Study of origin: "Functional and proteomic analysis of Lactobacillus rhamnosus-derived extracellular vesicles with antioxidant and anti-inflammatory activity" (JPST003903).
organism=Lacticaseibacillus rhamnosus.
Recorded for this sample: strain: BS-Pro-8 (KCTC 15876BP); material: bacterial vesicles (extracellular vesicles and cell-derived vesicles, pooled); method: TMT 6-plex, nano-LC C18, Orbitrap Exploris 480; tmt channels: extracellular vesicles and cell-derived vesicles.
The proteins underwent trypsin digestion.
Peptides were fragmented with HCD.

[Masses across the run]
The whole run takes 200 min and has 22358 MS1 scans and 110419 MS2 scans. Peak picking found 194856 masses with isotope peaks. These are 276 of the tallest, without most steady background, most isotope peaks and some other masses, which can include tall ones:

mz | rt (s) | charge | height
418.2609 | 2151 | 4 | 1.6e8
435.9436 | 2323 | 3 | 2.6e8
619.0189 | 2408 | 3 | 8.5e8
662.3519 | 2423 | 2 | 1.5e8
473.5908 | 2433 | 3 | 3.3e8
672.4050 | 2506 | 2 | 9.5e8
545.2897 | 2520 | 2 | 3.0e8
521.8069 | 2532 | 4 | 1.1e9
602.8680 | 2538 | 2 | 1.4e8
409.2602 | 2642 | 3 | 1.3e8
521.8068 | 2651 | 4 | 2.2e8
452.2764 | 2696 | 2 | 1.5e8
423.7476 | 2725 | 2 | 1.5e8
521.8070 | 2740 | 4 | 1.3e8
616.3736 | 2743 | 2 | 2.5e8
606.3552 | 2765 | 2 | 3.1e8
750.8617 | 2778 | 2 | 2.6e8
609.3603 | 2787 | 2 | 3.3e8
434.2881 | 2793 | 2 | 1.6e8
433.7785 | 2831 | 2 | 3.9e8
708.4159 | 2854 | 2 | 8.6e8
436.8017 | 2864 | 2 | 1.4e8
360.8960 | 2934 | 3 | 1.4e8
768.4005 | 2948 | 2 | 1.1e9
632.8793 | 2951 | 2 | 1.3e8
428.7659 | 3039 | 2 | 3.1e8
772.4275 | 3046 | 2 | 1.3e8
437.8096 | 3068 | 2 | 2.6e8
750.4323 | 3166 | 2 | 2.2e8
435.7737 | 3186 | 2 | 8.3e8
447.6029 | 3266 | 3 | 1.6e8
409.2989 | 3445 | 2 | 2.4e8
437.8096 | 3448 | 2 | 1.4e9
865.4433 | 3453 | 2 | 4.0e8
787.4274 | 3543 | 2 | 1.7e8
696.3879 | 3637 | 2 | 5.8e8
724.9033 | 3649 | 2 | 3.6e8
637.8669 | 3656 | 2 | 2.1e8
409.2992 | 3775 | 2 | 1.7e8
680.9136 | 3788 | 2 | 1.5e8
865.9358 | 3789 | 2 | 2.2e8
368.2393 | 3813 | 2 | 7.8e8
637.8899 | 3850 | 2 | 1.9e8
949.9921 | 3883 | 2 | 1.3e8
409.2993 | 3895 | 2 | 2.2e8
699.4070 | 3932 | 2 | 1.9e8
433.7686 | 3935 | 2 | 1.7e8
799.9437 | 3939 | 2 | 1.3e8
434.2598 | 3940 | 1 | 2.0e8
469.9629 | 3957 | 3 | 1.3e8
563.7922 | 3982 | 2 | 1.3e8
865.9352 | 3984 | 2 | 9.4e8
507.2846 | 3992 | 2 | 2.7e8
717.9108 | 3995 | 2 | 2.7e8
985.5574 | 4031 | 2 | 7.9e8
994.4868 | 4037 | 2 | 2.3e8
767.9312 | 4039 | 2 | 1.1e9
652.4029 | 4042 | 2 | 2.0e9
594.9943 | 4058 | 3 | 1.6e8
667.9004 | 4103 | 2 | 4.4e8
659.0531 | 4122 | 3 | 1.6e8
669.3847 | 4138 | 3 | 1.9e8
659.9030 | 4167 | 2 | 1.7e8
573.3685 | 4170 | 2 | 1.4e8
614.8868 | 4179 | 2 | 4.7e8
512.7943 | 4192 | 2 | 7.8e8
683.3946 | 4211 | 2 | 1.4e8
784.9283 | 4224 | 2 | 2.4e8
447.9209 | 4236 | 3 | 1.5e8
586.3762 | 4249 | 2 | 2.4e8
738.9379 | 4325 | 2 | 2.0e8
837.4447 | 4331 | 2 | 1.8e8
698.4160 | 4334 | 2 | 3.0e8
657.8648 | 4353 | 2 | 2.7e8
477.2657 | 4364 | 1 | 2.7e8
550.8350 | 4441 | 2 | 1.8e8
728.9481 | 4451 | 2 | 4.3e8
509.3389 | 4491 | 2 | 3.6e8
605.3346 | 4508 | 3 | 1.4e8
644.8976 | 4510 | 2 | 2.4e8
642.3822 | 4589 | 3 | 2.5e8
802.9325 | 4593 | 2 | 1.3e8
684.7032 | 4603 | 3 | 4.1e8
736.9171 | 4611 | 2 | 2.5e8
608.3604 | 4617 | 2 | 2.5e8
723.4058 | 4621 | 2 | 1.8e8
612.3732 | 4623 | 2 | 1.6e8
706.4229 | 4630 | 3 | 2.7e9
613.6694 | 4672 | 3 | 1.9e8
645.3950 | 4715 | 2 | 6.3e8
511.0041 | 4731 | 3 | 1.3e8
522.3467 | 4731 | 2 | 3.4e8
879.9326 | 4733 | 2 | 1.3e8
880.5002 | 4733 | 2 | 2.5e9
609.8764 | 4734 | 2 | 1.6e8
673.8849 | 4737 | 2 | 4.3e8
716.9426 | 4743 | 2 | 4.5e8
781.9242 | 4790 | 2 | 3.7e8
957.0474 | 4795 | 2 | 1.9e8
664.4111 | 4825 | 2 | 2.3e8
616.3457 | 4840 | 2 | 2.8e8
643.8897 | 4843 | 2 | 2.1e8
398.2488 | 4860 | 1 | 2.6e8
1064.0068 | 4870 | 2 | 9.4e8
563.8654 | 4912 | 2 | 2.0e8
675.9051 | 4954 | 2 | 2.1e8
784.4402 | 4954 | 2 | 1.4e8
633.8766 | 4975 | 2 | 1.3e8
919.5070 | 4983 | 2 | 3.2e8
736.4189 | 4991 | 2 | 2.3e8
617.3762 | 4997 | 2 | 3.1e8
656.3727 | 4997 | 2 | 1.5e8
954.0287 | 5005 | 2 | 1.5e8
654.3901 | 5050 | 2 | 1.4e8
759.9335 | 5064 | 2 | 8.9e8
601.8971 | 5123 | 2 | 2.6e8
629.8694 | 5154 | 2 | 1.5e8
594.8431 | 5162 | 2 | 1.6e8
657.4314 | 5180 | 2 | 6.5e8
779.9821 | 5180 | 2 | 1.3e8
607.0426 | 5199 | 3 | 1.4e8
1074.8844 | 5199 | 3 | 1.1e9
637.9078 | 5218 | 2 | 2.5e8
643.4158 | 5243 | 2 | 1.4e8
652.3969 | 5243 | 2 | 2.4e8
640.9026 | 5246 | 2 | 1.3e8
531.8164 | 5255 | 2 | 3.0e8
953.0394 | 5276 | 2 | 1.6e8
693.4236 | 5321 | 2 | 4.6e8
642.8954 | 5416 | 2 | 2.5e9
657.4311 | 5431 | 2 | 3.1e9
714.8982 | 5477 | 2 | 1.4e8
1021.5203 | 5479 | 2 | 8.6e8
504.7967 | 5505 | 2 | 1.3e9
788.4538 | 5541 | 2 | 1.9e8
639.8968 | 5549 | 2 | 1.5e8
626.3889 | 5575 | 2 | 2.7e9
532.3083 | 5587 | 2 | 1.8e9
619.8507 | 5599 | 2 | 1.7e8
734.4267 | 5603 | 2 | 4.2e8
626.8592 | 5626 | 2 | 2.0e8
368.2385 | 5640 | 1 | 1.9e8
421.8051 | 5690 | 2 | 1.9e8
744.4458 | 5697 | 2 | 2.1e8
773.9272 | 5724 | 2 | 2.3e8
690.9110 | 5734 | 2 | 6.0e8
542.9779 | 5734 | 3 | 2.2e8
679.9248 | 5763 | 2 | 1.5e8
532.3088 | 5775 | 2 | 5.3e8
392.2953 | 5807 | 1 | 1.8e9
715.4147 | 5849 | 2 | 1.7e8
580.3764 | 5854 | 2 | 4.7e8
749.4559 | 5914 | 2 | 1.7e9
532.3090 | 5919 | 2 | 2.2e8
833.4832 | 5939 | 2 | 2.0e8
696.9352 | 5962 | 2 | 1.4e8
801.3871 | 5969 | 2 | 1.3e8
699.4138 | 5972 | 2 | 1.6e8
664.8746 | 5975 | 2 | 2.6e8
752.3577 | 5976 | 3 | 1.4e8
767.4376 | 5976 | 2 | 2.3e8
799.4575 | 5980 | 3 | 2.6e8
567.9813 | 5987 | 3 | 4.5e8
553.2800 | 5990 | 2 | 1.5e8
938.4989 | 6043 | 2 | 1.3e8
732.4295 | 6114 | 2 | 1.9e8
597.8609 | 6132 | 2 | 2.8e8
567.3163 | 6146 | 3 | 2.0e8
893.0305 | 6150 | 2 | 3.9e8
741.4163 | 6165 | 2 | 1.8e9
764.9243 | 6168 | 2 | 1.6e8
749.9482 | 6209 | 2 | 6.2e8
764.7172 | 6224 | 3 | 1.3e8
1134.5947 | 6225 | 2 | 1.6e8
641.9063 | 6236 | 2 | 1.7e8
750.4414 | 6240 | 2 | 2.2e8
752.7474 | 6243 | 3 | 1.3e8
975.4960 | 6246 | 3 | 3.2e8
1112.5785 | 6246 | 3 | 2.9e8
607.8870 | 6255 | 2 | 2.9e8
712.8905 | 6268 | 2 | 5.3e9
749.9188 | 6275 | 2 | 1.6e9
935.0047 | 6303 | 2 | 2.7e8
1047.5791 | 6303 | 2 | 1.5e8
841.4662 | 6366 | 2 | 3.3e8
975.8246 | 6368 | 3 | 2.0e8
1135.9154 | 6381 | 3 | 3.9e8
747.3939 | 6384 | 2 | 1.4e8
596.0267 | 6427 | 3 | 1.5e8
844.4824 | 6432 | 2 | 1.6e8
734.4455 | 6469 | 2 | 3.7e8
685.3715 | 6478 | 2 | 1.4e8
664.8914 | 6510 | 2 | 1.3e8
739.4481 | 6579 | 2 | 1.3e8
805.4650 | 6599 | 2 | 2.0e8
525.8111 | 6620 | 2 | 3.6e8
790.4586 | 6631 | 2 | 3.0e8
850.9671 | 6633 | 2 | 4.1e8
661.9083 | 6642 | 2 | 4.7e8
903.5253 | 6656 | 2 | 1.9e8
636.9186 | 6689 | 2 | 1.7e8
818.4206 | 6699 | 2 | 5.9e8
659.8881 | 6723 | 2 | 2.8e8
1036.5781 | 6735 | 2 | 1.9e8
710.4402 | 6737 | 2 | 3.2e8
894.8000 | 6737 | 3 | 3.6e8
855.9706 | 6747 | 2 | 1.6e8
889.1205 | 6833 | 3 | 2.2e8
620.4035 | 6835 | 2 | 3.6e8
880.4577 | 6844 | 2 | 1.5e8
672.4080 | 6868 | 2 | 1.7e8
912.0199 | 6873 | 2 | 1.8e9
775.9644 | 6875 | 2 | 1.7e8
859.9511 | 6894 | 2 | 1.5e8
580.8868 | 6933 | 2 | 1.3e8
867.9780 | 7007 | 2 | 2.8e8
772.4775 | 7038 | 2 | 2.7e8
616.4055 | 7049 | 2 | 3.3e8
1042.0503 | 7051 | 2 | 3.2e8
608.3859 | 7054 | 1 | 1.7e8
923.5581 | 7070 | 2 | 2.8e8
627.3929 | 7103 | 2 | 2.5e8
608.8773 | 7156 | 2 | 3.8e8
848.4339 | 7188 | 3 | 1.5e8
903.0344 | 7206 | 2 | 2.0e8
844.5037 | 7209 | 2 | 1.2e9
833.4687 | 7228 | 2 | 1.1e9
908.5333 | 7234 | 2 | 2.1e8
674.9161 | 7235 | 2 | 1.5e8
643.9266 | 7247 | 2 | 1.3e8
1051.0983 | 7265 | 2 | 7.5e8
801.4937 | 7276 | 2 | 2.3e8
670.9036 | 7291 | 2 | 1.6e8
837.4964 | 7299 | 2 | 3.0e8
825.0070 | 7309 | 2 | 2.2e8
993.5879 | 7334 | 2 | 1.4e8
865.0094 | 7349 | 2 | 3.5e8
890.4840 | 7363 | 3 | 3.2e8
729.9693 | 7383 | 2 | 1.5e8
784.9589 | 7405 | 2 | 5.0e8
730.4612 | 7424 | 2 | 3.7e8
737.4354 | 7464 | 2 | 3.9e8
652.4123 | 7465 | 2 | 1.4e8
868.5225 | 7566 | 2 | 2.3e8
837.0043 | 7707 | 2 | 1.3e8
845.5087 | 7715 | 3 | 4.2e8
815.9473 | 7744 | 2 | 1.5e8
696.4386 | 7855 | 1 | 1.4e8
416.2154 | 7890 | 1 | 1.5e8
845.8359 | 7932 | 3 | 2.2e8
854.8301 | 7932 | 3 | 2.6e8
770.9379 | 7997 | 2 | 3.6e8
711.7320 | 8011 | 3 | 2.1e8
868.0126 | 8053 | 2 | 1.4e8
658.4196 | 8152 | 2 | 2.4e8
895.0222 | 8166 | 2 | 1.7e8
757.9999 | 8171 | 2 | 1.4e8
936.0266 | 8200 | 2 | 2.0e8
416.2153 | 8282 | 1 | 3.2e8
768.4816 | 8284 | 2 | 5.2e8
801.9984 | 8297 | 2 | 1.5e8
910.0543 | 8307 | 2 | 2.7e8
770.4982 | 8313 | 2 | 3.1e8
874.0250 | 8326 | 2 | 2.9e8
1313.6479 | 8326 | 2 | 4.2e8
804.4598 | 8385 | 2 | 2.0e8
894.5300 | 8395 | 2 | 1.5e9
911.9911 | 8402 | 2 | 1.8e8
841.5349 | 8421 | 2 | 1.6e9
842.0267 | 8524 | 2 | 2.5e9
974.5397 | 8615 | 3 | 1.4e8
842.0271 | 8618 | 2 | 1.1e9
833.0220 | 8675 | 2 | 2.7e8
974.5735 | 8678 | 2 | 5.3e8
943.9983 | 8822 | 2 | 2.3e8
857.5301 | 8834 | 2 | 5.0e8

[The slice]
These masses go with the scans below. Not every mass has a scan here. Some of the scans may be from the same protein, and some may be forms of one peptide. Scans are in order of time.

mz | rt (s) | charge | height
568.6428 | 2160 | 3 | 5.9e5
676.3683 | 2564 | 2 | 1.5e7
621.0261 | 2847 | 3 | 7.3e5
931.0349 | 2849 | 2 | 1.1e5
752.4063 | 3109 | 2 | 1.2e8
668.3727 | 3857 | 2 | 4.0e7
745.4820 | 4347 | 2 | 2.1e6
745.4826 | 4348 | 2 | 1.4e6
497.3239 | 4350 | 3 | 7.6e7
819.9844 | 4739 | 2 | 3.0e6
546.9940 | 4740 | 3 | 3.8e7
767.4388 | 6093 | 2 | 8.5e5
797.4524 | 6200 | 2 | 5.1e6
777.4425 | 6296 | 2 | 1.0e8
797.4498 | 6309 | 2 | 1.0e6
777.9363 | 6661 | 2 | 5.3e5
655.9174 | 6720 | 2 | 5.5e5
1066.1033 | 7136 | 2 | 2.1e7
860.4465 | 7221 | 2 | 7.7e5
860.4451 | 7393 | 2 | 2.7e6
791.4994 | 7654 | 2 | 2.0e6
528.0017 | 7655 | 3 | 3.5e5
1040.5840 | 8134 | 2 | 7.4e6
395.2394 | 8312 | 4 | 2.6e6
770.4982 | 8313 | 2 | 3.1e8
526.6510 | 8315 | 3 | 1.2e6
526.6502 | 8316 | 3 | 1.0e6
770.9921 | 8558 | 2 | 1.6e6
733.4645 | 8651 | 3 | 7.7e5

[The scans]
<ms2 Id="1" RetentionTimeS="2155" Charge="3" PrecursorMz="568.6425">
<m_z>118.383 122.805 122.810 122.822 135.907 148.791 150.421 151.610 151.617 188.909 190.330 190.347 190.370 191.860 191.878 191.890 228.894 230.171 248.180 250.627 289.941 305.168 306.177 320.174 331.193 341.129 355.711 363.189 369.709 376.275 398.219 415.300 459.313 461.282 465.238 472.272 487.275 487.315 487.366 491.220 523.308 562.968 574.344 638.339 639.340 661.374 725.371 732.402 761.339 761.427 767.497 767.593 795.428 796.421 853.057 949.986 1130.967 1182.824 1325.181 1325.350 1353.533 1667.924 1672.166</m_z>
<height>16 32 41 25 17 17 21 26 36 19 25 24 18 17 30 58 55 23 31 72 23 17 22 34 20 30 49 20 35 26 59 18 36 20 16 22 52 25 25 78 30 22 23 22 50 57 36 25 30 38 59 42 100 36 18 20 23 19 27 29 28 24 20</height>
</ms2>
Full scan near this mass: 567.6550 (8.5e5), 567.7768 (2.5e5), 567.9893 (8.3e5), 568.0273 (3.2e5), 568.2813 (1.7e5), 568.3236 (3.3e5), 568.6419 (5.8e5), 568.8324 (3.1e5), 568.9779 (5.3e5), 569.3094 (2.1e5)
Proposed peptide: [+229.1629]-HASNVGIASN[+0.9840]M[+15.9949]K[+229.1629]
Match confidence: very strong, 99%
From: Phosphoglycerate kinase (pgk, A0A0E3D3P6)
Ions assigned: 230.171 is tag ion, 320.174 is b4^2, 363.189 is y4^2, 369.709 is b5^2, 376.275 is y1, 398.219 is b6^2, 459.313 is y2-CH4SO, 523.308 is y2, 562.968 is precursor-NH3^3, 638.339 is y3, 639.340 is b4, 661.374 is y4-CH4SO, 725.371 is y4, 795.428 is b6

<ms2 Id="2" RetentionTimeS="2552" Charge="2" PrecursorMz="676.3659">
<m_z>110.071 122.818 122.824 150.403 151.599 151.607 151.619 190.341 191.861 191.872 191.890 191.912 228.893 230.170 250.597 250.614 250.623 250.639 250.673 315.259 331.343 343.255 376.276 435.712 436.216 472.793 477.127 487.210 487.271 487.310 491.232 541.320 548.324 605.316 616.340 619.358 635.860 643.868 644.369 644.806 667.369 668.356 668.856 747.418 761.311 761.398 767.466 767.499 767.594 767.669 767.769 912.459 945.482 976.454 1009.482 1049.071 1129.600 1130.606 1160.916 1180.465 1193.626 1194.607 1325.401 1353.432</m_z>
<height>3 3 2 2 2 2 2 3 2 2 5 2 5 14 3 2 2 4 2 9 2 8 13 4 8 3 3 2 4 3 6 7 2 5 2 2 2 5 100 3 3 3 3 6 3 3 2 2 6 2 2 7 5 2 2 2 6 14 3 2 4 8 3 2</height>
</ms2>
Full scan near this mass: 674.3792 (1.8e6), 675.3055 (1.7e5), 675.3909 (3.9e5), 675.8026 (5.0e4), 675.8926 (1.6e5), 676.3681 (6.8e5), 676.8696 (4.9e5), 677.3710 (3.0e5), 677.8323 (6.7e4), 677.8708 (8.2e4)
Proposed peptide: [+229.1629]-IM[+15.9949]DQAGDK[+229.1629]
Match confidence: strong, 90%
From: Phosphoglycerate kinase (pgk, A0A0E3D3P6)
Ions assigned: 230.170 is tag ion, 315.259 is a1, 343.255 is b1, 376.276 is y1, 541.320 is b3-CH4SO, 548.324 is y3, 605.316 is b3, 619.358 is y4, 644.369 is precursor-CH4SO^2, 667.369 is precursor-H2O^2, 747.418 is y5, 912.459 is b7-CH4SO, 945.482 is y7-CH4SO, 976.454 is b7, 1009.482 is y7

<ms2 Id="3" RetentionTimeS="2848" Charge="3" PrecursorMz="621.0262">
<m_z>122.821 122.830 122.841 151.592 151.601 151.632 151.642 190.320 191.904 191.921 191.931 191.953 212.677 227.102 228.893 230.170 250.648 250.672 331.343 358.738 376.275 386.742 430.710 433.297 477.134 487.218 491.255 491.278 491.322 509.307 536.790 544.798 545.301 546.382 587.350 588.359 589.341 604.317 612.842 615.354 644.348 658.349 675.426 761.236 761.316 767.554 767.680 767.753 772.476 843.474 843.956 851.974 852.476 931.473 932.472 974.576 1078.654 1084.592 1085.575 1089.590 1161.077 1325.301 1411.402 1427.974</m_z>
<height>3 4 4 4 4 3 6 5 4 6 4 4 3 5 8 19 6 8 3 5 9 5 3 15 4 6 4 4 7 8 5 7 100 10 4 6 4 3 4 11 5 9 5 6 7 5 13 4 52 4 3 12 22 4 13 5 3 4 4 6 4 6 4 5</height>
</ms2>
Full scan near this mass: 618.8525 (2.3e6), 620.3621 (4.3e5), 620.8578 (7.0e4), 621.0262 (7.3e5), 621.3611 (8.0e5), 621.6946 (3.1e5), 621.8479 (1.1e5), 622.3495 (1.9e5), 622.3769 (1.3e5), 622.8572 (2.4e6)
Proposed peptide: [+229.1629]-K[+229.1629]ESGNDPELGK[+229.1629]
Match confidence: very strong, 99%
From: Phosphoglycerate kinase (pgk, A0A0E3D3P6)
Ions assigned: 227.102 is int(PE), 230.170 is tag ion, 358.738 is b2^2, 376.275 is y1, 386.742 is y5^2, 433.297 is y2, 536.790 is b6-NH3^2, 545.301 is b6^2, 546.382 is y3, 615.354 is precursor-NH3^3, 658.349 is b8^2, 675.426 is y4, 772.476 is y5, 974.576 is b5, 1089.590 is b6

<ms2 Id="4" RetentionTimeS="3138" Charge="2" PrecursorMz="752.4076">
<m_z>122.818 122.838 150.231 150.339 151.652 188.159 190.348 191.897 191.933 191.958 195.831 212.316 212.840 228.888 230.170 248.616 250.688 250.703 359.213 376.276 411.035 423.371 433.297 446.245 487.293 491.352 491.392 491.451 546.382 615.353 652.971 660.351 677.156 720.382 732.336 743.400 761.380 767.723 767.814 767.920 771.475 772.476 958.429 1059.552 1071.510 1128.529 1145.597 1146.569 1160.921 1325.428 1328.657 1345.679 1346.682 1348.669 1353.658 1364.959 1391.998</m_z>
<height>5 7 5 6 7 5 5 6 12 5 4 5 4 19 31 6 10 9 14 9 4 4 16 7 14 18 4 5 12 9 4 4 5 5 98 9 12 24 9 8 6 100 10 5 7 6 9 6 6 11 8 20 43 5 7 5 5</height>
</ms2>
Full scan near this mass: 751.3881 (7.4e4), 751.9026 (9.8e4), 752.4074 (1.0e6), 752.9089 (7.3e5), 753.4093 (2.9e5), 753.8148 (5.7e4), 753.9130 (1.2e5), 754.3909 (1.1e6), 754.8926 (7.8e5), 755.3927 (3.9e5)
Against scan 3, the neutral mass is about 357.26 Da lighter. Shared peaks include scan 3's y1, y2, y3 and y5. Moved by the same mass: scan 3's b6 to 732.336 (b5 here).
Proposed peptide: [+229.1629]-ESGNDPELGK[+229.1629]
Match confidence: very strong, 99%
From: Phosphoglycerate kinase (pgk, A0A0E3D3P6)
Ions assigned: 230.170 is tag ion, 359.213 is b1, 376.276 is y1, 433.297 is y2, 446.245 is b2, 546.382 is y3, 732.336 is b5, 743.400 is precursor-H2O^2, 772.476 is y5, 958.429 is b7, 1071.510 is b8, 1128.529 is b9, 1145.597 is y9

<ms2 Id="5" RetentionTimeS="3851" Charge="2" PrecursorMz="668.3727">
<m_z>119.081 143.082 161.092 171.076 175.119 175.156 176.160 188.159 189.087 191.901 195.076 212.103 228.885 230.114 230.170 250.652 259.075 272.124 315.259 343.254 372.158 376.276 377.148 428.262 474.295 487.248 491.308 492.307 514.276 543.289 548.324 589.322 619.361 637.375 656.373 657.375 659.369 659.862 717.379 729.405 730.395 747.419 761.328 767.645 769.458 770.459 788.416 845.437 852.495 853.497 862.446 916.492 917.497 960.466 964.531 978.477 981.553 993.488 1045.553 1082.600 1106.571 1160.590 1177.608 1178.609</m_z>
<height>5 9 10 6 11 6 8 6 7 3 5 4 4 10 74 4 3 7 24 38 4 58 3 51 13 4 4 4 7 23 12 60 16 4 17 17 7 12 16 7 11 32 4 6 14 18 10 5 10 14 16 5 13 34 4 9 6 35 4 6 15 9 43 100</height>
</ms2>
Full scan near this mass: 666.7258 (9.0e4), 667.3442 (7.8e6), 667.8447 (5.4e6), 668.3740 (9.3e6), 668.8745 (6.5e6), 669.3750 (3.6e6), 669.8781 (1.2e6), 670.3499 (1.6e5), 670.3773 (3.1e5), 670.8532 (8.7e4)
Compared with scan 2, the neutral mass is about 15.99 Da lighter. Shared peaks include that scan's b1, y1, y3, y4 and y5. Shifted by that mass: that scan's b3 to 589.322, b7 to 960.466, y7 to 993.488.
Proposed peptide: [+229.1629]-IMDQAGDK[+229.1629]
Match confidence: very strong, 99%
From: Phosphoglycerate kinase (pgk, A0A0E3D3P6)
Ions assigned: 230.170 is tag ion, 315.259 is a1, 343.254 is b1, 376.276 is y1, 474.295 is b2, 491.308 is y2, 548.324 is y3, 589.322 is b3, 619.361 is y4, 659.369 is precursor-H2O^2, 659.862 is precursor-NH3^2, 717.379 is b4, 729.405 is y5-H2O, 730.395 is y5-NH3, 747.419 is y5, 788.416 is b5, 845.437 is b6, 862.446 is y6, 960.466 is b7, 993.488 is y7

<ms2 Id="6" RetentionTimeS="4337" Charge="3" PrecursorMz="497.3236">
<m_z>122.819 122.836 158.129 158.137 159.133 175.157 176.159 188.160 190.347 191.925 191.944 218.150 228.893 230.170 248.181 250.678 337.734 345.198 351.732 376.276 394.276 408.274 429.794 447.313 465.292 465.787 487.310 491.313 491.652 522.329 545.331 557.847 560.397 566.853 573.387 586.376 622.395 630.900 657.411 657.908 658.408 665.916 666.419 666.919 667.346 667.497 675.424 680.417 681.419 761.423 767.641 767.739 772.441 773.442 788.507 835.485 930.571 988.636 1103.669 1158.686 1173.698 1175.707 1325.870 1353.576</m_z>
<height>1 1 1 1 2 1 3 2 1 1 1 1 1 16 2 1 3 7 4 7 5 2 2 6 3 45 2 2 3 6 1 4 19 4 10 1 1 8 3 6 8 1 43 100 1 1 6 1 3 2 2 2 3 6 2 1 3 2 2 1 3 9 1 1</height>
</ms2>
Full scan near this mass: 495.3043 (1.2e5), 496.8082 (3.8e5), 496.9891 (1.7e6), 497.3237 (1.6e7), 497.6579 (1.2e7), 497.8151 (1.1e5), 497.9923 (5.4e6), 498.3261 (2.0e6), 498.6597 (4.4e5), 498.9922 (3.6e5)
Proposed peptide: [+229.1629]-DK[+229.1629]IDLAK[+229.1629]
Match confidence: very strong, 99%
From: Phosphoglycerate kinase (pgk, A0A0E3D3P6)
Ions assigned: 230.170 is tag ion, 345.198 is b1, 351.732 is b2^2, 376.276 is y1, 408.274 is b3^2, 447.313 is y2, 465.787 is b4^2, 491.652 is precursor-NH3^3, 522.329 is b5^2, 557.847 is b6^2, 560.397 is y3, 573.387 is y6^2, 586.376 is int(K[+229.1629]ID), 657.411 is y4-H2O, 675.424 is y4, 788.507 is y5, 930.571 is b4

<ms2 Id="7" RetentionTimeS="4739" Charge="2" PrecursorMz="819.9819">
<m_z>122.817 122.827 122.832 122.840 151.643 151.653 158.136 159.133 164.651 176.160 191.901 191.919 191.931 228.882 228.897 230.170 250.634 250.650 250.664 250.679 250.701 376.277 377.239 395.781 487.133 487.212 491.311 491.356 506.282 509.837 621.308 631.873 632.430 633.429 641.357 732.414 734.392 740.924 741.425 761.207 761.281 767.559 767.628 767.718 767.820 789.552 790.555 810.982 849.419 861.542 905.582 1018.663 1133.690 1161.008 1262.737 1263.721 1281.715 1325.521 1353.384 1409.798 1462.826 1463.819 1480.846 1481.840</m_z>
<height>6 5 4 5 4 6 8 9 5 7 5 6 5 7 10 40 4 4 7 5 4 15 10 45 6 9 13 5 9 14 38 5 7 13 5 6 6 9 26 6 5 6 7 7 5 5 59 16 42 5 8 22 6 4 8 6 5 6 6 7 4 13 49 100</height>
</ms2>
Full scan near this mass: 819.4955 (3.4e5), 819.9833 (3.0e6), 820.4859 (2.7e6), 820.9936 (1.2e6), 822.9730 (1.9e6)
Proposed peptide: [+229.1629]-FEDLDGK[+229.1629]K[+229.1629]
Match confidence: strong, 90%
From: Phosphoglycerate kinase (pgk, A0A0E3D3P6)
Ions assigned: 230.170 is tag ion, 376.277 is y1, 377.239 is b1, 506.282 is b2, 509.837 is y5^2, 621.308 is b3, 631.873 is y7^2, 734.392 is b4, 790.555 is y3, 810.982 is precursor-H2O^2, 849.419 is b5, 905.582 is y4, 1018.663 is y5, 1133.690 is y6, 1262.737 is y7

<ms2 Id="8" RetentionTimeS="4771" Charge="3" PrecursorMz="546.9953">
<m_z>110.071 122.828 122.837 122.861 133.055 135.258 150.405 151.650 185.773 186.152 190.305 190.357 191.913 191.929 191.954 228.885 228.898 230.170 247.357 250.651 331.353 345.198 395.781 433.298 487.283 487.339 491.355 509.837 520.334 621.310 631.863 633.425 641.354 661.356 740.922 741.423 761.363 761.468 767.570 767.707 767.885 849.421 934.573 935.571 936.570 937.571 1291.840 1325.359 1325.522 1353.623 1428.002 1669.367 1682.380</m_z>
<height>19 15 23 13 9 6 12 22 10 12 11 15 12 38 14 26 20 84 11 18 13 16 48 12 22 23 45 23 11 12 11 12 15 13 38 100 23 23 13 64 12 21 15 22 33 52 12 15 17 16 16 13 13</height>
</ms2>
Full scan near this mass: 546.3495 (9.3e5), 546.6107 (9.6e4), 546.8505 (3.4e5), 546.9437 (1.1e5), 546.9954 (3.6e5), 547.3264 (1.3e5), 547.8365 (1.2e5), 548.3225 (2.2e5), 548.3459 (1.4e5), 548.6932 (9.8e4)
Same neutral mass as scan 7, at another charge. Recurring here: that scan's b3, b5, y5^2 and y7^2.
Proposed peptide: [+229.1629]-FEDLDGK[+229.1629]K[+229.1629]
Match confidence: moderate, 80%
From: Phosphoglycerate kinase (pgk, A0A0E3D3P6), if the peptide is right
Ions assigned: 230.170 is tag ion, 395.781 is y3^2, 509.837 is y5^2, 621.310 is b3, 631.863 is y7^2, 849.421 is b5

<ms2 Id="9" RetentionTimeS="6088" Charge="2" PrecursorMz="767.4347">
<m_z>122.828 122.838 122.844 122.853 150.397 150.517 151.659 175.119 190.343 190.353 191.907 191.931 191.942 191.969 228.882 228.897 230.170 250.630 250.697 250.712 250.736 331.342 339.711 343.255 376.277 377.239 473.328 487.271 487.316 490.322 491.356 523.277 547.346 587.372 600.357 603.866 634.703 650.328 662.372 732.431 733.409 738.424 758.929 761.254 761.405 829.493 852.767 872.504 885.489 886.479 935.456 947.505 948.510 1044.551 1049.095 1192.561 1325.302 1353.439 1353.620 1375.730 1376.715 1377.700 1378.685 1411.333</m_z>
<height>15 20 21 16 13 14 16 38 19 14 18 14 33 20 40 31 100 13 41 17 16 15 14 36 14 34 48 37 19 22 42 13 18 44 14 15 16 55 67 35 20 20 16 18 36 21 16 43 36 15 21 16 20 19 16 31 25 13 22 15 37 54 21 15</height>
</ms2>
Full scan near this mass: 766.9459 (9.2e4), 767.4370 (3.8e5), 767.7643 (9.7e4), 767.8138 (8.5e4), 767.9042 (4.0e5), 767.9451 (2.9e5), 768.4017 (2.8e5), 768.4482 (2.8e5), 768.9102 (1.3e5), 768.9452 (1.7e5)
Proposed peptide: [+229.1629]-FLGDAVDNPK[+229.1629]
Match confidence: very strong, 99%
From: Phosphoglycerate kinase (pgk, A0A0E3D3P6)
Ions assigned: 230.170 is tag ion, 376.277 is y1, 377.239 is b1, 473.328 is y2, 490.322 is b2, 547.346 is b3, 587.372 is y3, 662.372 is b4, 733.409 is b5, 758.929 is precursor-NH3^2, 872.504 is y6, 947.505 is b7, 1044.551 is y8

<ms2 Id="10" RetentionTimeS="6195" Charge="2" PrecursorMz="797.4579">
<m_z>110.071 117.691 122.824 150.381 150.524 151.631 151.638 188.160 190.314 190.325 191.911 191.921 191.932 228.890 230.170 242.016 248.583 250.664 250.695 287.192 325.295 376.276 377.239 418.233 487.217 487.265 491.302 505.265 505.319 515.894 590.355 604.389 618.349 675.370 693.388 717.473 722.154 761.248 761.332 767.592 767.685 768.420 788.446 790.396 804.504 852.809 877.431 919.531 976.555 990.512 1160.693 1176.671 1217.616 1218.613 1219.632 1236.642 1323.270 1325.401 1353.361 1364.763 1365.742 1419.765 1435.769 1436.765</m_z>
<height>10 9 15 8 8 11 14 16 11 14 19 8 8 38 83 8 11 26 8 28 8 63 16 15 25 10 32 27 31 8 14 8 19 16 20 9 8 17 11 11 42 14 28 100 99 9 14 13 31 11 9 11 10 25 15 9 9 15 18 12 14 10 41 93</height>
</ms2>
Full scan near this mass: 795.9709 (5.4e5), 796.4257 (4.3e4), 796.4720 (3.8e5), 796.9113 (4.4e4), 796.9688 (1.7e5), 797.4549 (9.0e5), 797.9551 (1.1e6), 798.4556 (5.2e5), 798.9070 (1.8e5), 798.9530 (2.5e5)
Proposed peptide: [+229.1629]-GMSIGN[+0.9840]SLVEK[+229.1629]
Match confidence: strong, 90%
From: Phosphoglycerate kinase (pgk, A0A0E3D3P6)
Ions assigned: 230.170 is tag ion, 287.192 is b1, 376.276 is y1, 418.233 is b2, 505.265 is b3, 505.319 is y2, 590.355 is a4, 604.389 is y3, 618.349 is b4, 675.370 is b5, 717.473 is y4, 788.446 is precursor-H2O^2, 790.396 is b6, 804.504 is y5, 877.431 is b7, 919.531 is y6, 976.555 is y7, 990.512 is b8, 1176.671 is y9

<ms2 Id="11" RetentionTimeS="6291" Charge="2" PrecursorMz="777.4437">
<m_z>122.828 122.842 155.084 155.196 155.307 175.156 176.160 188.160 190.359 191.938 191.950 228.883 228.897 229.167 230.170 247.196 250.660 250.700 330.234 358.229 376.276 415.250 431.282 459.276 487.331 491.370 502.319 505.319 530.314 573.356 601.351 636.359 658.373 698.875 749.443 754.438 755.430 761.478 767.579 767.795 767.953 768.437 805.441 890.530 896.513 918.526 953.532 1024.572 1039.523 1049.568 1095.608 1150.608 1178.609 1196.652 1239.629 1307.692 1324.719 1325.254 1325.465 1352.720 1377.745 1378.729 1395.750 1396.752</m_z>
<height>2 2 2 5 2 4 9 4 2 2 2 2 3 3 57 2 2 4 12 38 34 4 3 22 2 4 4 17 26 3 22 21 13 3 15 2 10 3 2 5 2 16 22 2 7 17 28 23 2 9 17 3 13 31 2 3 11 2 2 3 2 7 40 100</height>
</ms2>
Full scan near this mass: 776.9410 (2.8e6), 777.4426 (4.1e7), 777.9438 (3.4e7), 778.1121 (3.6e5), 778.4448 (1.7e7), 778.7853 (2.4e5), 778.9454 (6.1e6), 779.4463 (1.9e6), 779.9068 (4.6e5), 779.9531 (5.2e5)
Proposed peptide: [+229.1629]-QTAAGFLMEK[+229.1629]
Match confidence: very strong, 99%
From: Phosphoglycerate kinase (pgk, A0A0E3D3P6)
Ions assigned: 230.170 is tag ion, 330.234 is a1, 358.229 is b1, 376.276 is y1, 431.282 is a2, 459.276 is b2, 502.319 is a3, 505.319 is y2, 530.314 is b3, 573.356 is a4, 601.351 is b4, 636.359 is y3, 658.373 is b5, 749.443 is y4, 768.437 is precursor-H2O^2, 805.441 is b6, 890.530 is a7, 896.513 is y5, 918.526 is b7, 953.532 is y6, 1024.572 is y7, 1049.568 is b8, 1095.608 is y8, 1150.608 is a9, 1178.609 is b9, 1196.652 is y9

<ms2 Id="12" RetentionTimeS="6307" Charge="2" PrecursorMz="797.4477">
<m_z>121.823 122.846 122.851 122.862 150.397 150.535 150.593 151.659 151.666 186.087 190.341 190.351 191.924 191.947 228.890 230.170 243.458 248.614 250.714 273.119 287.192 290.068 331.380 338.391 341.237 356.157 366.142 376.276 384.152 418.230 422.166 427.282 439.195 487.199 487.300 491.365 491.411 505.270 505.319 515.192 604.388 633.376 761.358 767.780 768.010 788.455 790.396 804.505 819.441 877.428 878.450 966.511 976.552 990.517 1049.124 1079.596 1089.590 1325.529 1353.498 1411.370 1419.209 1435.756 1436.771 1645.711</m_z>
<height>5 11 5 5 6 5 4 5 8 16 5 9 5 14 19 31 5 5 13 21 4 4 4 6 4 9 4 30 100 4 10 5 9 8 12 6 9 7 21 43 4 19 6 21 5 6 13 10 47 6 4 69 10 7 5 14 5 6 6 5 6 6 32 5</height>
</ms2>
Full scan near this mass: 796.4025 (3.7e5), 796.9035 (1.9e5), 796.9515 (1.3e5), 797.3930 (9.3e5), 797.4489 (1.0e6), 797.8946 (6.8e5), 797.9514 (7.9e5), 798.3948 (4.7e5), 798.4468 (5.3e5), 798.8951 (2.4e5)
Same precursor as scan 10, but 2 min later. Recurring here: scan 10's b6, b7, b8, y1, y2, y3, y5 and y7.
Proposed peptide: [+229.1629]-GMSIGN[+0.9840]SLVEK[+229.1629]
Match confidence: very strong, 98%
From: Phosphoglycerate kinase (pgk, A0A0E3D3P6)
Ions assigned: 230.170 is tag ion, 287.192 is b1, 376.276 is y1, 418.230 is b2, 505.270 is b3, 505.319 is y2, 604.388 is y3, 788.455 is precursor-H2O^2, 790.396 is b6, 804.505 is y5, 877.428 is b7, 976.552 is y7, 990.517 is b8, 1089.590 is b9

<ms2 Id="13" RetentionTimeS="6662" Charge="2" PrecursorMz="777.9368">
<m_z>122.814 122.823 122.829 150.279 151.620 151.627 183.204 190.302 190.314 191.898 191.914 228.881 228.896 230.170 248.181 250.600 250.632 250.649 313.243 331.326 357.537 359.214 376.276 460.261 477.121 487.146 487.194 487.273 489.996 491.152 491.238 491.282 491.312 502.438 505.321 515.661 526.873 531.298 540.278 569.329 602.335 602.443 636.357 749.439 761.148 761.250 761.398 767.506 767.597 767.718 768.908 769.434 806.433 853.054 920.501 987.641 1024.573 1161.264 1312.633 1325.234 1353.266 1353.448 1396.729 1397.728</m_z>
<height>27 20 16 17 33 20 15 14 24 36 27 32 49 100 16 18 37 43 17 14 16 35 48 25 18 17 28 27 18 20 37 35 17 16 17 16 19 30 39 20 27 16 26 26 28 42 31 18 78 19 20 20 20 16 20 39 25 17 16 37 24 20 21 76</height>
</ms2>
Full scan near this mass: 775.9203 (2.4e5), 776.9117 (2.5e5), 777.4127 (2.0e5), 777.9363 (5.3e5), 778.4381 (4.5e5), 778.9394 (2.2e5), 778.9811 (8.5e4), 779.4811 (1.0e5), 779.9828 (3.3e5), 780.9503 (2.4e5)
Against scan 11, this peptide measures about 0.99 Da heavier. The peaks in common include that scan's y1, y2, y3, y4 and y7. Moved by the same mass: that scan's b1 to 359.214, b2 to 460.261, b3 to 531.298, b4 to 602.335, b6 to 806.433.
Proposed peptide: [+229.1629]-Q[+0.9840]TAAGFLMEK[+229.1629]
Match confidence: very strong, 99%
From: Phosphoglycerate kinase (pgk, A0A0E3D3P6)
Ions assigned: 230.170 is tag ion, 359.214 is b1, 376.276 is y1, 460.261 is b2, 505.321 is y2, 531.298 is b3, 602.335 is b4, 636.357 is y3, 749.439 is y4, 806.433 is b6, 1024.573 is y7

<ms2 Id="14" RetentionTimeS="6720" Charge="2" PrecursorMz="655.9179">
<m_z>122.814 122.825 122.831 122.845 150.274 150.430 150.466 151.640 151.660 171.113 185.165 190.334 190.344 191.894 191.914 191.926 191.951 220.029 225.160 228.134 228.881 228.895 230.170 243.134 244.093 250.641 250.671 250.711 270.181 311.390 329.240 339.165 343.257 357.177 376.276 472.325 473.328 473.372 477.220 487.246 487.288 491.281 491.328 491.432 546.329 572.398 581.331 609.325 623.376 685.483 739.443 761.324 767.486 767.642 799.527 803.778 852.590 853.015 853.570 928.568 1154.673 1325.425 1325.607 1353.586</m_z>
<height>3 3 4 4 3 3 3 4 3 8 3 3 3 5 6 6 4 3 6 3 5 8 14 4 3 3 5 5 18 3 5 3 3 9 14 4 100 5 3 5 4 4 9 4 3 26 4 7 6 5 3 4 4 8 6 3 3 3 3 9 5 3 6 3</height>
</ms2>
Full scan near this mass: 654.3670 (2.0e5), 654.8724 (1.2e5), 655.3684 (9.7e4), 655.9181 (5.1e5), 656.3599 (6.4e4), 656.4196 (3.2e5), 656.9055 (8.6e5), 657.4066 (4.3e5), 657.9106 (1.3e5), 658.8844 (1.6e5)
Proposed peptide: IGVIENLVPK[+229.1629]
Match confidence: very strong, 99%
From: Phosphoglycerate kinase (pgk, A0A0E3D3P6)
Ions assigned: 171.113 is b2, 228.134 is int(NL), 230.170 is tag ion, 243.134 is int(IE), 244.093 is int(EN), 270.181 is b3, 339.165 is int(IEN-H2O), 357.177 is int(IEN), 376.276 is y1, 473.328 is y2, 572.398 is y3, 609.325 is b6-NH3, 685.483 is y4, 739.443 is b7, 799.527 is y5, 928.568 is y6

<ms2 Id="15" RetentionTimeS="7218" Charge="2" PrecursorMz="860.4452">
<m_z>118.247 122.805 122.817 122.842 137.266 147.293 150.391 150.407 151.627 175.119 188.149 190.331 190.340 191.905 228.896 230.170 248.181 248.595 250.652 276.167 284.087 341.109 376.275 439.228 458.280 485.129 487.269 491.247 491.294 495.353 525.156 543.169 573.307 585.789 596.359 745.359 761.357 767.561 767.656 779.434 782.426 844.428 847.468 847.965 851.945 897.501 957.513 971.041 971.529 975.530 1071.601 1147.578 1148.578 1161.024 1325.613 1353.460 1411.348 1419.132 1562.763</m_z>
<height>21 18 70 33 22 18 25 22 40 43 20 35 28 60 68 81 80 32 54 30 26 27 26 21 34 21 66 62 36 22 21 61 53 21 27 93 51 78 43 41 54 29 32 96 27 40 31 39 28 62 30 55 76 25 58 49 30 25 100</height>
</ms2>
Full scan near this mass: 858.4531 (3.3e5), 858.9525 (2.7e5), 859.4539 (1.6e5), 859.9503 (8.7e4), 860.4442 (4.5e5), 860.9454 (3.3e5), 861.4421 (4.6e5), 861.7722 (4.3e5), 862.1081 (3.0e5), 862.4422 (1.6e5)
Proposed peptide: [+229.1629]-LN[+0.9840]DGDVLLMENTR
Match confidence: strong, 95%
From: Phosphoglycerate kinase (pgk, A0A0E3D3P6)
Ions assigned: 175.119 is y1, 230.170 is tag ion, 276.167 is y2, 458.280 is b2, 573.307 is b3, 745.359 is b5, 844.428 is b6, 957.513 is b7, 975.530 is y8, 1147.578 is y10, 1148.578 is y10+i

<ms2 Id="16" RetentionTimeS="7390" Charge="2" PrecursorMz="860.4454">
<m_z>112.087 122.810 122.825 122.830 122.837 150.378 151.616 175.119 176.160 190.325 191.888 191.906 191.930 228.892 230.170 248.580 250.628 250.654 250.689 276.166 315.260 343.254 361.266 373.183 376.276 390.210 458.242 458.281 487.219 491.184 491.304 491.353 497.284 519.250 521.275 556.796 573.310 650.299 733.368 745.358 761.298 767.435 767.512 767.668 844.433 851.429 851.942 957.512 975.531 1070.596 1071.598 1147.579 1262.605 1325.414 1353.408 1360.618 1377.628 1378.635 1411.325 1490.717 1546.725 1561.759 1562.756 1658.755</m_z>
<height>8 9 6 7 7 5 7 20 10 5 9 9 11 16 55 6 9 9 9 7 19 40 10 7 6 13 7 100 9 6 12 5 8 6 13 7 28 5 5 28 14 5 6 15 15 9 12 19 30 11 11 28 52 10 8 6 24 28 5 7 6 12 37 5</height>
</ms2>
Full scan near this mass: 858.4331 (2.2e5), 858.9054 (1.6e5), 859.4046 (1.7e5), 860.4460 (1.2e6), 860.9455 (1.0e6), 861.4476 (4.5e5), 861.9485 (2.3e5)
Same precursor as scan 15, but 3 min later. Shared peaks include that scan's b3, b5, b6, b7, y1, y2, y8 and y10.
Proposed peptide: [+229.1629]-LN[+0.9840]DGDVLLMENTR
Match confidence: very strong, 99%
From: Phosphoglycerate kinase (pgk, A0A0E3D3P6)
Ions assigned: 112.087 is Imm-R-NH3, 175.119 is y1, 230.170 is tag ion, 276.166 is y2, 315.260 is a1, 343.254 is b1, 373.183 is y3-NH3, 390.210 is y3, 458.281 is b2, 519.250 is y4, 573.310 is b3, 650.299 is y5, 745.358 is b5, 844.433 is b6, 957.512 is b7, 975.531 is y8, 1070.596 is b8, 1071.598 is b8+i, 1147.579 is y10, 1262.605 is y11, 1360.618 is y12-NH3, 1377.628 is y12, 1378.635 is y12+i

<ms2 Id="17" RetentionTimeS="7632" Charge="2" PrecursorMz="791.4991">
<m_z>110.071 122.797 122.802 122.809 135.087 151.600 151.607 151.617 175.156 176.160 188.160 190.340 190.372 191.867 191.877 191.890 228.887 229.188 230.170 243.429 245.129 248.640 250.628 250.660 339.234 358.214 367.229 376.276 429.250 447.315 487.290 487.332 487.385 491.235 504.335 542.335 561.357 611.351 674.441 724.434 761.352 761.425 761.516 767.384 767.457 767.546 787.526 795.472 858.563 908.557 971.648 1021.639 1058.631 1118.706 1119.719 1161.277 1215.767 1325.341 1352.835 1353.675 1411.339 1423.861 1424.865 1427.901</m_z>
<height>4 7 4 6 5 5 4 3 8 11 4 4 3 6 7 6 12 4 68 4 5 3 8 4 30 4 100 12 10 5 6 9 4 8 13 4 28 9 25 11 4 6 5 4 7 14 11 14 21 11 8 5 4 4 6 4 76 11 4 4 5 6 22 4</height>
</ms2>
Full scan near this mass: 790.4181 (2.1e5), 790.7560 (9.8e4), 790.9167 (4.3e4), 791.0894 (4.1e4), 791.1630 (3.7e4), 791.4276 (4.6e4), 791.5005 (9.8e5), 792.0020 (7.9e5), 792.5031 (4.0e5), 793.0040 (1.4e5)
Proposed peptide: [+229.1629]-HPFIAILGGAK[+229.1629]
Match confidence: very strong, 99%
From: Phosphoglycerate kinase (pgk, A0A0E3D3P6)
Ions assigned: 110.071 is Imm-H, 230.170 is tag ion, 245.129 is int(PF), 339.234 is a1, 358.214 is int(PFI), 367.229 is b1, 376.276 is y1, 429.250 is int(PFIA), 447.315 is y2, 504.335 is y3, 542.335 is int(PFIAI), 561.357 is y4, 611.351 is b3, 674.441 is y5, 724.434 is b4, 787.526 is y6, 795.472 is b5, 858.563 is y7, 908.557 is b6, 971.648 is y8, 1021.639 is b7, 1118.706 is y9, 1215.767 is y10

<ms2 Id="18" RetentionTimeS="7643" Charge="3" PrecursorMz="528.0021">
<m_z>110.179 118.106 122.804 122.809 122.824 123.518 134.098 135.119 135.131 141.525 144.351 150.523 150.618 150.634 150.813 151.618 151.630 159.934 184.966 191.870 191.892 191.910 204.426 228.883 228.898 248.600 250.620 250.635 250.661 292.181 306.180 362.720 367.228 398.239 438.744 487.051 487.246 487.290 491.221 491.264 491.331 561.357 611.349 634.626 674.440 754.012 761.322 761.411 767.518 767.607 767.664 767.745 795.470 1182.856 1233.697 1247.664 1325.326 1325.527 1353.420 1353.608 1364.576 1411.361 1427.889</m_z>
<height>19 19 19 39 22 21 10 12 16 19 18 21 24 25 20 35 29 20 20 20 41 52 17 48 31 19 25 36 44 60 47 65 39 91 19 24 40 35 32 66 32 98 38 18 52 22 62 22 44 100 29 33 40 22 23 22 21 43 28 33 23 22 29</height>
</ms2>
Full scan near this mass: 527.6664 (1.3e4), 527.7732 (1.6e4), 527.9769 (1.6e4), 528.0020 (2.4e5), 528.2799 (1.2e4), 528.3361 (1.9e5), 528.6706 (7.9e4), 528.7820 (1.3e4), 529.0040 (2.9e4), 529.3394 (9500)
Same neutral mass as scan 17, at another charge and at about the same time. Recurring here: scan 17's b1, b3, b5, y4 and y5.
Proposed peptide: [+229.1629]-HPFIAILGGAK[+229.1629]
Match confidence: very strong, 99%
From: Phosphoglycerate kinase (pgk, A0A0E3D3P6)
Ions assigned: 306.180 is b3^2, 362.720 is b4^2, 367.228 is b1, 398.239 is b5^2, 561.357 is y4, 611.349 is b3, 674.440 is y5, 795.470 is b5

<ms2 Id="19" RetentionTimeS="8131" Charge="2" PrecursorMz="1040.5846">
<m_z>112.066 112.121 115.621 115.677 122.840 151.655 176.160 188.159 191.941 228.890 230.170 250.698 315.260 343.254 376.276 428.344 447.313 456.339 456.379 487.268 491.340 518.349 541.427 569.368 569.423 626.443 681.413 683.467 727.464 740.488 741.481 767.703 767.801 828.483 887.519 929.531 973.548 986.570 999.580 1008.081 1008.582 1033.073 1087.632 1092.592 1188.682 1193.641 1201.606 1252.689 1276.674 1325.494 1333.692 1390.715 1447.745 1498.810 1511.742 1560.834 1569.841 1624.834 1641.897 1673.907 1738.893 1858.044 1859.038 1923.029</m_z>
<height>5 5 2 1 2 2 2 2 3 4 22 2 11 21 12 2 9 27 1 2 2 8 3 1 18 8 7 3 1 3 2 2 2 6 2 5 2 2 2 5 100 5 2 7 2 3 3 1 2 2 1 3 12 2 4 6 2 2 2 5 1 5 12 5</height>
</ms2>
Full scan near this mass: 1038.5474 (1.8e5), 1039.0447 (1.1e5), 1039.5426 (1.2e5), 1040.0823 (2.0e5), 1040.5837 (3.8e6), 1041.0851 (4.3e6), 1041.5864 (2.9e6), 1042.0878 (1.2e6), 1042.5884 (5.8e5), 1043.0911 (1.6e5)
Proposed peptide: [+229.1629]-ILIGGGM[+15.9949]TYTFYAAK[+229.1629]
Match confidence: very strong, 99%
From: Phosphoglycerate kinase (pgk, A0A0E3D3P6)
Ions assigned: 230.170 is tag ion, 315.260 is a1, 343.254 is b1, 376.276 is y1, 428.344 is a2, 447.313 is y2, 456.339 is b2, 518.349 is y3, 541.427 is a3, 569.423 is b3, 626.443 is b4, 681.413 is y4, 683.467 is b5, 740.488 is b6, 828.483 is y5, 887.519 is b7, 929.531 is y6, 1008.582 is precursor-CH4SO^2, 1087.632 is b9-CH4SO, 1092.592 is y7, 1188.682 is b10-CH4SO, 1193.641 is y8, 1252.689 is b10, 1276.674 is y9-CH4SO, 1333.692 is y10-CH4SO, 1390.715 is y11-CH4SO, 1447.745 is y12-CH4SO, 1498.810 is b12-CH4SO, 1511.742 is y12, 1560.834 is y13-CH4SO, 1624.834 is y13, 1673.907 is y14-CH4SO

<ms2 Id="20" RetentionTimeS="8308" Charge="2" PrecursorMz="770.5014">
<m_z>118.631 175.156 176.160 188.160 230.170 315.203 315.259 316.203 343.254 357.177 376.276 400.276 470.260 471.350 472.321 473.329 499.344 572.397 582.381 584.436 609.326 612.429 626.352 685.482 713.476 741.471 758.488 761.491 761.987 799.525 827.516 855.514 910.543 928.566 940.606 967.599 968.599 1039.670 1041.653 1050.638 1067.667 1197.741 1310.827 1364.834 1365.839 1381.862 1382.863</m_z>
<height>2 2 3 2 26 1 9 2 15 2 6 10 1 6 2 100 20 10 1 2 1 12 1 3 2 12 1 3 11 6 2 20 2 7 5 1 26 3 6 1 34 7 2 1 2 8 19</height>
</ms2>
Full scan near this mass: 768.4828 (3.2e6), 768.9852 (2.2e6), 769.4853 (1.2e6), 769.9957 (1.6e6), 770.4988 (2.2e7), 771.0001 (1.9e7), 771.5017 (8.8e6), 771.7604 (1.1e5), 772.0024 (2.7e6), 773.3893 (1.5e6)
Against scan 14, the neutral mass is about 229.17 Da heavier. The peaks in common include that scan's y1, y2, y3, y4, y5 and y6. Moved by the same mass: that scan's b2 to 400.276, b3 to 499.344, b7 to 968.599.
Proposed peptide: [+229.1629]-IGVIENLVPK[+229.1629]
Match confidence: very strong, 99%
From: Phosphoglycerate kinase (pgk, A0A0E3D3P6)
Ions assigned: 230.170 is tag ion, 315.259 is a1, 343.254 is b1, 357.177 is int(IEN), 376.276 is y1, 400.276 is b2, 470.260 is int(IENL), 471.350 is a3, 473.329 is y2, 499.344 is b3, 572.397 is y3, 584.436 is a4, 612.429 is b4, 685.482 is y4, 713.476 is a5, 741.471 is b5, 761.491 is precursor-H2O^2, 761.987 is precursor-NH3^2, 799.525 is y5, 827.516 is a6, 855.514 is b6, 928.566 is y6, 940.606 is a7, 968.599 is b7, 1039.670 is a8, 1041.653 is y7, 1050.638 is b8-NH3, 1067.667 is b8, 1197.741 is y9

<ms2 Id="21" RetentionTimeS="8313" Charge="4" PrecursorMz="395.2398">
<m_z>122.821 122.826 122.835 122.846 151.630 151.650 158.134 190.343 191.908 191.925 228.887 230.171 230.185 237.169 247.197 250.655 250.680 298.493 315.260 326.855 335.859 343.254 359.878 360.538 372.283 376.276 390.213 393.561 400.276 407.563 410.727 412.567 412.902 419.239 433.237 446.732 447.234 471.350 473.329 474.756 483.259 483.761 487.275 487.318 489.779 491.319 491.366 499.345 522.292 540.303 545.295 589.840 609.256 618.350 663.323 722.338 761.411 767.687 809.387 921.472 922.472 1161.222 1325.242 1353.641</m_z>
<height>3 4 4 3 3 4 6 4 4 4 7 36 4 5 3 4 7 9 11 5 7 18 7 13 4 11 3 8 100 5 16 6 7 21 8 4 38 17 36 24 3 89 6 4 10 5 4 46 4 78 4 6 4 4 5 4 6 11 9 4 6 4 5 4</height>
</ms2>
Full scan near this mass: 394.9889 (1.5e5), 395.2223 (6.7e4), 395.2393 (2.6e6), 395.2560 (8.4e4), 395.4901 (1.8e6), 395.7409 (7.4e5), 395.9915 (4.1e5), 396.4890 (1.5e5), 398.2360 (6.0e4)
Compared with scan 20, this peptide measures about 37.94 Da heavier. Recurring here: that scan's b1, b2, b3, y1 and y2.
Proposed peptide: [+229.1629]-IGVIENLVPK[+229.1629] with a calcium ion in place of two protons (+37.947 Da); the site is not settled
Match confidence: strong, 90%
From: Phosphoglycerate kinase (pgk, A0A0E3D3P6)
Ions assigned: 230.171 is tag ion, 237.169 is y2^2, 315.260 is a1, 343.254 is b1, 372.283 is a2, 376.276 is y1, 400.276 is b2, 471.350 is a3, 473.329 is y2, 474.756 is y6-H2O^2, 483.761 is y6^2, 499.345 is b3, 540.303 is y7^2, 589.840 is y8^2, 618.350 is y9^2, 761.411 is b5-H2O

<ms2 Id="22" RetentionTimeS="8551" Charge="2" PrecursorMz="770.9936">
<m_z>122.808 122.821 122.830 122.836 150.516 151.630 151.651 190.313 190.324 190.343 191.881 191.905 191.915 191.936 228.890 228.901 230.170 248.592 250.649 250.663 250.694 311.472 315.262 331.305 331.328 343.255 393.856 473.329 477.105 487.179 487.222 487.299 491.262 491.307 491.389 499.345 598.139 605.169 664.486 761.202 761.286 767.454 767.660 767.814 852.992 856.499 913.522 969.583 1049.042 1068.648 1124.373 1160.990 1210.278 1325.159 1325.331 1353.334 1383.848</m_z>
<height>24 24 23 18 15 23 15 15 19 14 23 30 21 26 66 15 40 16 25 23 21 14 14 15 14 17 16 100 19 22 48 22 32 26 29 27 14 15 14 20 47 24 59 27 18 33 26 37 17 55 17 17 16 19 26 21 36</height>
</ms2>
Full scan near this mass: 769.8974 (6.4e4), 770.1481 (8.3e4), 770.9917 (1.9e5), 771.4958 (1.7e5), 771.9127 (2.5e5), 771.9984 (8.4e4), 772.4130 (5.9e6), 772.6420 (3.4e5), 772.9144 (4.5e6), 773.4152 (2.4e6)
Relative to scan 20, the neutral mass is about 0.98 Da heavier. Recurring here: that scan's b1, b3 and y2. Shifted by that mass: that scan's b6 to 856.499, b7 to 969.583, b8 to 1068.648.
Proposed peptide: [+229.1629]-IGVIEN[+0.9840]LVPK[+229.1629]
Match confidence: strong, 95%
From: Phosphoglycerate kinase (pgk, A0A0E3D3P6)
Ions assigned: 230.170 is tag ion, 315.262 is a1, 343.255 is b1, 473.329 is y2, 499.345 is b3, 856.499 is b6, 969.583 is b7, 1068.648 is b8

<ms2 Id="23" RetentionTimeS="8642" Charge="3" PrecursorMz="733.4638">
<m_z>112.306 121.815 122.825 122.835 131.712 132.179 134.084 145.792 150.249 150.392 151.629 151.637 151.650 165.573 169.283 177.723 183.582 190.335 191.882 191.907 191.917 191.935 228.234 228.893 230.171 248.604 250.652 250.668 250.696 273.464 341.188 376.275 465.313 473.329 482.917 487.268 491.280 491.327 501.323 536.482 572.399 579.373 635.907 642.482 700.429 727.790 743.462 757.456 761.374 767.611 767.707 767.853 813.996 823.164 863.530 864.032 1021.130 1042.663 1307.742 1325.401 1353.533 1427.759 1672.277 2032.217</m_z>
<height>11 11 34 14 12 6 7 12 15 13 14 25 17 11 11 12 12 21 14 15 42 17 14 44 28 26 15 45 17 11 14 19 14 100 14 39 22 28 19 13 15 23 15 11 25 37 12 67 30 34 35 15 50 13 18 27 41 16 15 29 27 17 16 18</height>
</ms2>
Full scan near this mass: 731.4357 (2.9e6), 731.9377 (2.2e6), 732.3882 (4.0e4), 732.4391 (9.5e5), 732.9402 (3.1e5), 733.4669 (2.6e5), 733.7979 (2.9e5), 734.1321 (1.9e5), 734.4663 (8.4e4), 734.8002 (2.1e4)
Against scan 20, this peptide measures about 658.38 Da heavier. Recurring here: scan 20's y1, y2 and y3.
Proposed peptide: [+229.1629]-VSDK[+229.1629]IGVIENLVPK[+229.1629]
Match confidence: very strong, 99%
From: Phosphoglycerate kinase (pgk, A0A0E3D3P6)
Ions assigned: 230.171 is tag ion, 376.275 is y1, 473.329 is y2, 501.323 is b5^2, 572.399 is y3, 579.373 is b7^2, 635.907 is b8^2, 700.429 is b9^2, 727.790 is precursor-NH3^3, 757.456 is b10^2, 813.996 is b11^2, 863.530 is b12^2, 864.032 is b12^2+i

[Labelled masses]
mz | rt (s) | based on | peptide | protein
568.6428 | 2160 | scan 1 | [+229.1629]-HASNVGIASN[+0.9840]M[+15.9949]K[+229.1629] | pgk
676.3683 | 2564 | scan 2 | [+229.1629]-IM[+15.9949]DQAGDK[+229.1629] | pgk
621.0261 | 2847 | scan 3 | [+229.1629]-K[+229.1629]ESGNDPELGK[+229.1629] | pgk
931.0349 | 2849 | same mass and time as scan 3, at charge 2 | [+229.1629]-K[+229.1629]ESGNDPELGK[+229.1629] | pgk
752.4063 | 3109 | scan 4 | [+229.1629]-ESGNDPELGK[+229.1629] | pgk
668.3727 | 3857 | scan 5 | [+229.1629]-IMDQAGDK[+229.1629] | pgk
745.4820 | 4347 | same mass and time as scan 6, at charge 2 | [+229.1629]-DK[+229.1629]IDLAK[+229.1629] | pgk
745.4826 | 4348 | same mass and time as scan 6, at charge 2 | [+229.1629]-DK[+229.1629]IDLAK[+229.1629] | pgk
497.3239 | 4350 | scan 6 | [+229.1629]-DK[+229.1629]IDLAK[+229.1629] | pgk
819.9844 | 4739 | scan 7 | [+229.1629]-FEDLDGK[+229.1629]K[+229.1629] | pgk
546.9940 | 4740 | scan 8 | [+229.1629]-FEDLDGK[+229.1629]K[+229.1629] (uncertain) | pgk, if the peptide is right
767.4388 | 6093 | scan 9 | [+229.1629]-FLGDAVDNPK[+229.1629] | pgk
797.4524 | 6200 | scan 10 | [+229.1629]-GMSIGN[+0.9840]SLVEK[+229.1629] | pgk
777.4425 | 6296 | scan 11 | [+229.1629]-QTAAGFLMEK[+229.1629] | pgk
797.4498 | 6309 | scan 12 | [+229.1629]-GMSIGN[+0.9840]SLVEK[+229.1629] | pgk
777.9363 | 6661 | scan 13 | [+229.1629]-Q[+0.9840]TAAGFLMEK[+229.1629] | pgk
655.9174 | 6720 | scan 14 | IGVIENLVPK[+229.1629] | pgk
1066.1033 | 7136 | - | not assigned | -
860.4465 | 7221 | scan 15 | [+229.1629]-LN[+0.9840]DGDVLLMENTR | pgk
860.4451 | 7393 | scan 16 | [+229.1629]-LN[+0.9840]DGDVLLMENTR | pgk
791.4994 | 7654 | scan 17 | [+229.1629]-HPFIAILGGAK[+229.1629] | pgk
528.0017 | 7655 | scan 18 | [+229.1629]-HPFIAILGGAK[+229.1629] | pgk
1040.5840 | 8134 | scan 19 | [+229.1629]-ILIGGGM[+15.9949]TYTFYAAK[+229.1629] | pgk
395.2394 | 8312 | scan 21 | [+229.1629]-IGVIENLVPK[+229.1629] + a calcium ion in place of two protons (+37.947 Da) (site open) | pgk
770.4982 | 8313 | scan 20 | [+229.1629]-IGVIENLVPK[+229.1629] | pgk
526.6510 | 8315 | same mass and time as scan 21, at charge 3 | [+229.1629]-IGVIENLVPK[+229.1629] with a calcium ion in place of two protons (+37.947 Da) (unlocalised) | pgk
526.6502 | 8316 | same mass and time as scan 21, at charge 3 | [+229.1629]-IGVIENLVPK[+229.1629] + a calcium ion in place of two protons (+37.947 Da) (site open) | pgk
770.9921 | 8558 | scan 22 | [+229.1629]-IGVIEN[+0.9840]LVPK[+229.1629] | pgk
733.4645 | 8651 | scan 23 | [+229.1629]-VSDK[+229.1629]IGVIENLVPK[+229.1629] | pgk

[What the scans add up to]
- Scans 1, 2, 3, 4, 5, 6, 7, 9, 10, 11, 12, 13, 14, 15, 16, 17, 18, 19, 20, 21, 22 and 23: 14 peptides of Phosphoglycerate kinase (pgk, A0A0E3D3P6). These scans cover residues 107-137, 158-179, 183-217, 221-253 and 255-262 of its 396 residues. Scan 8 may belong here too.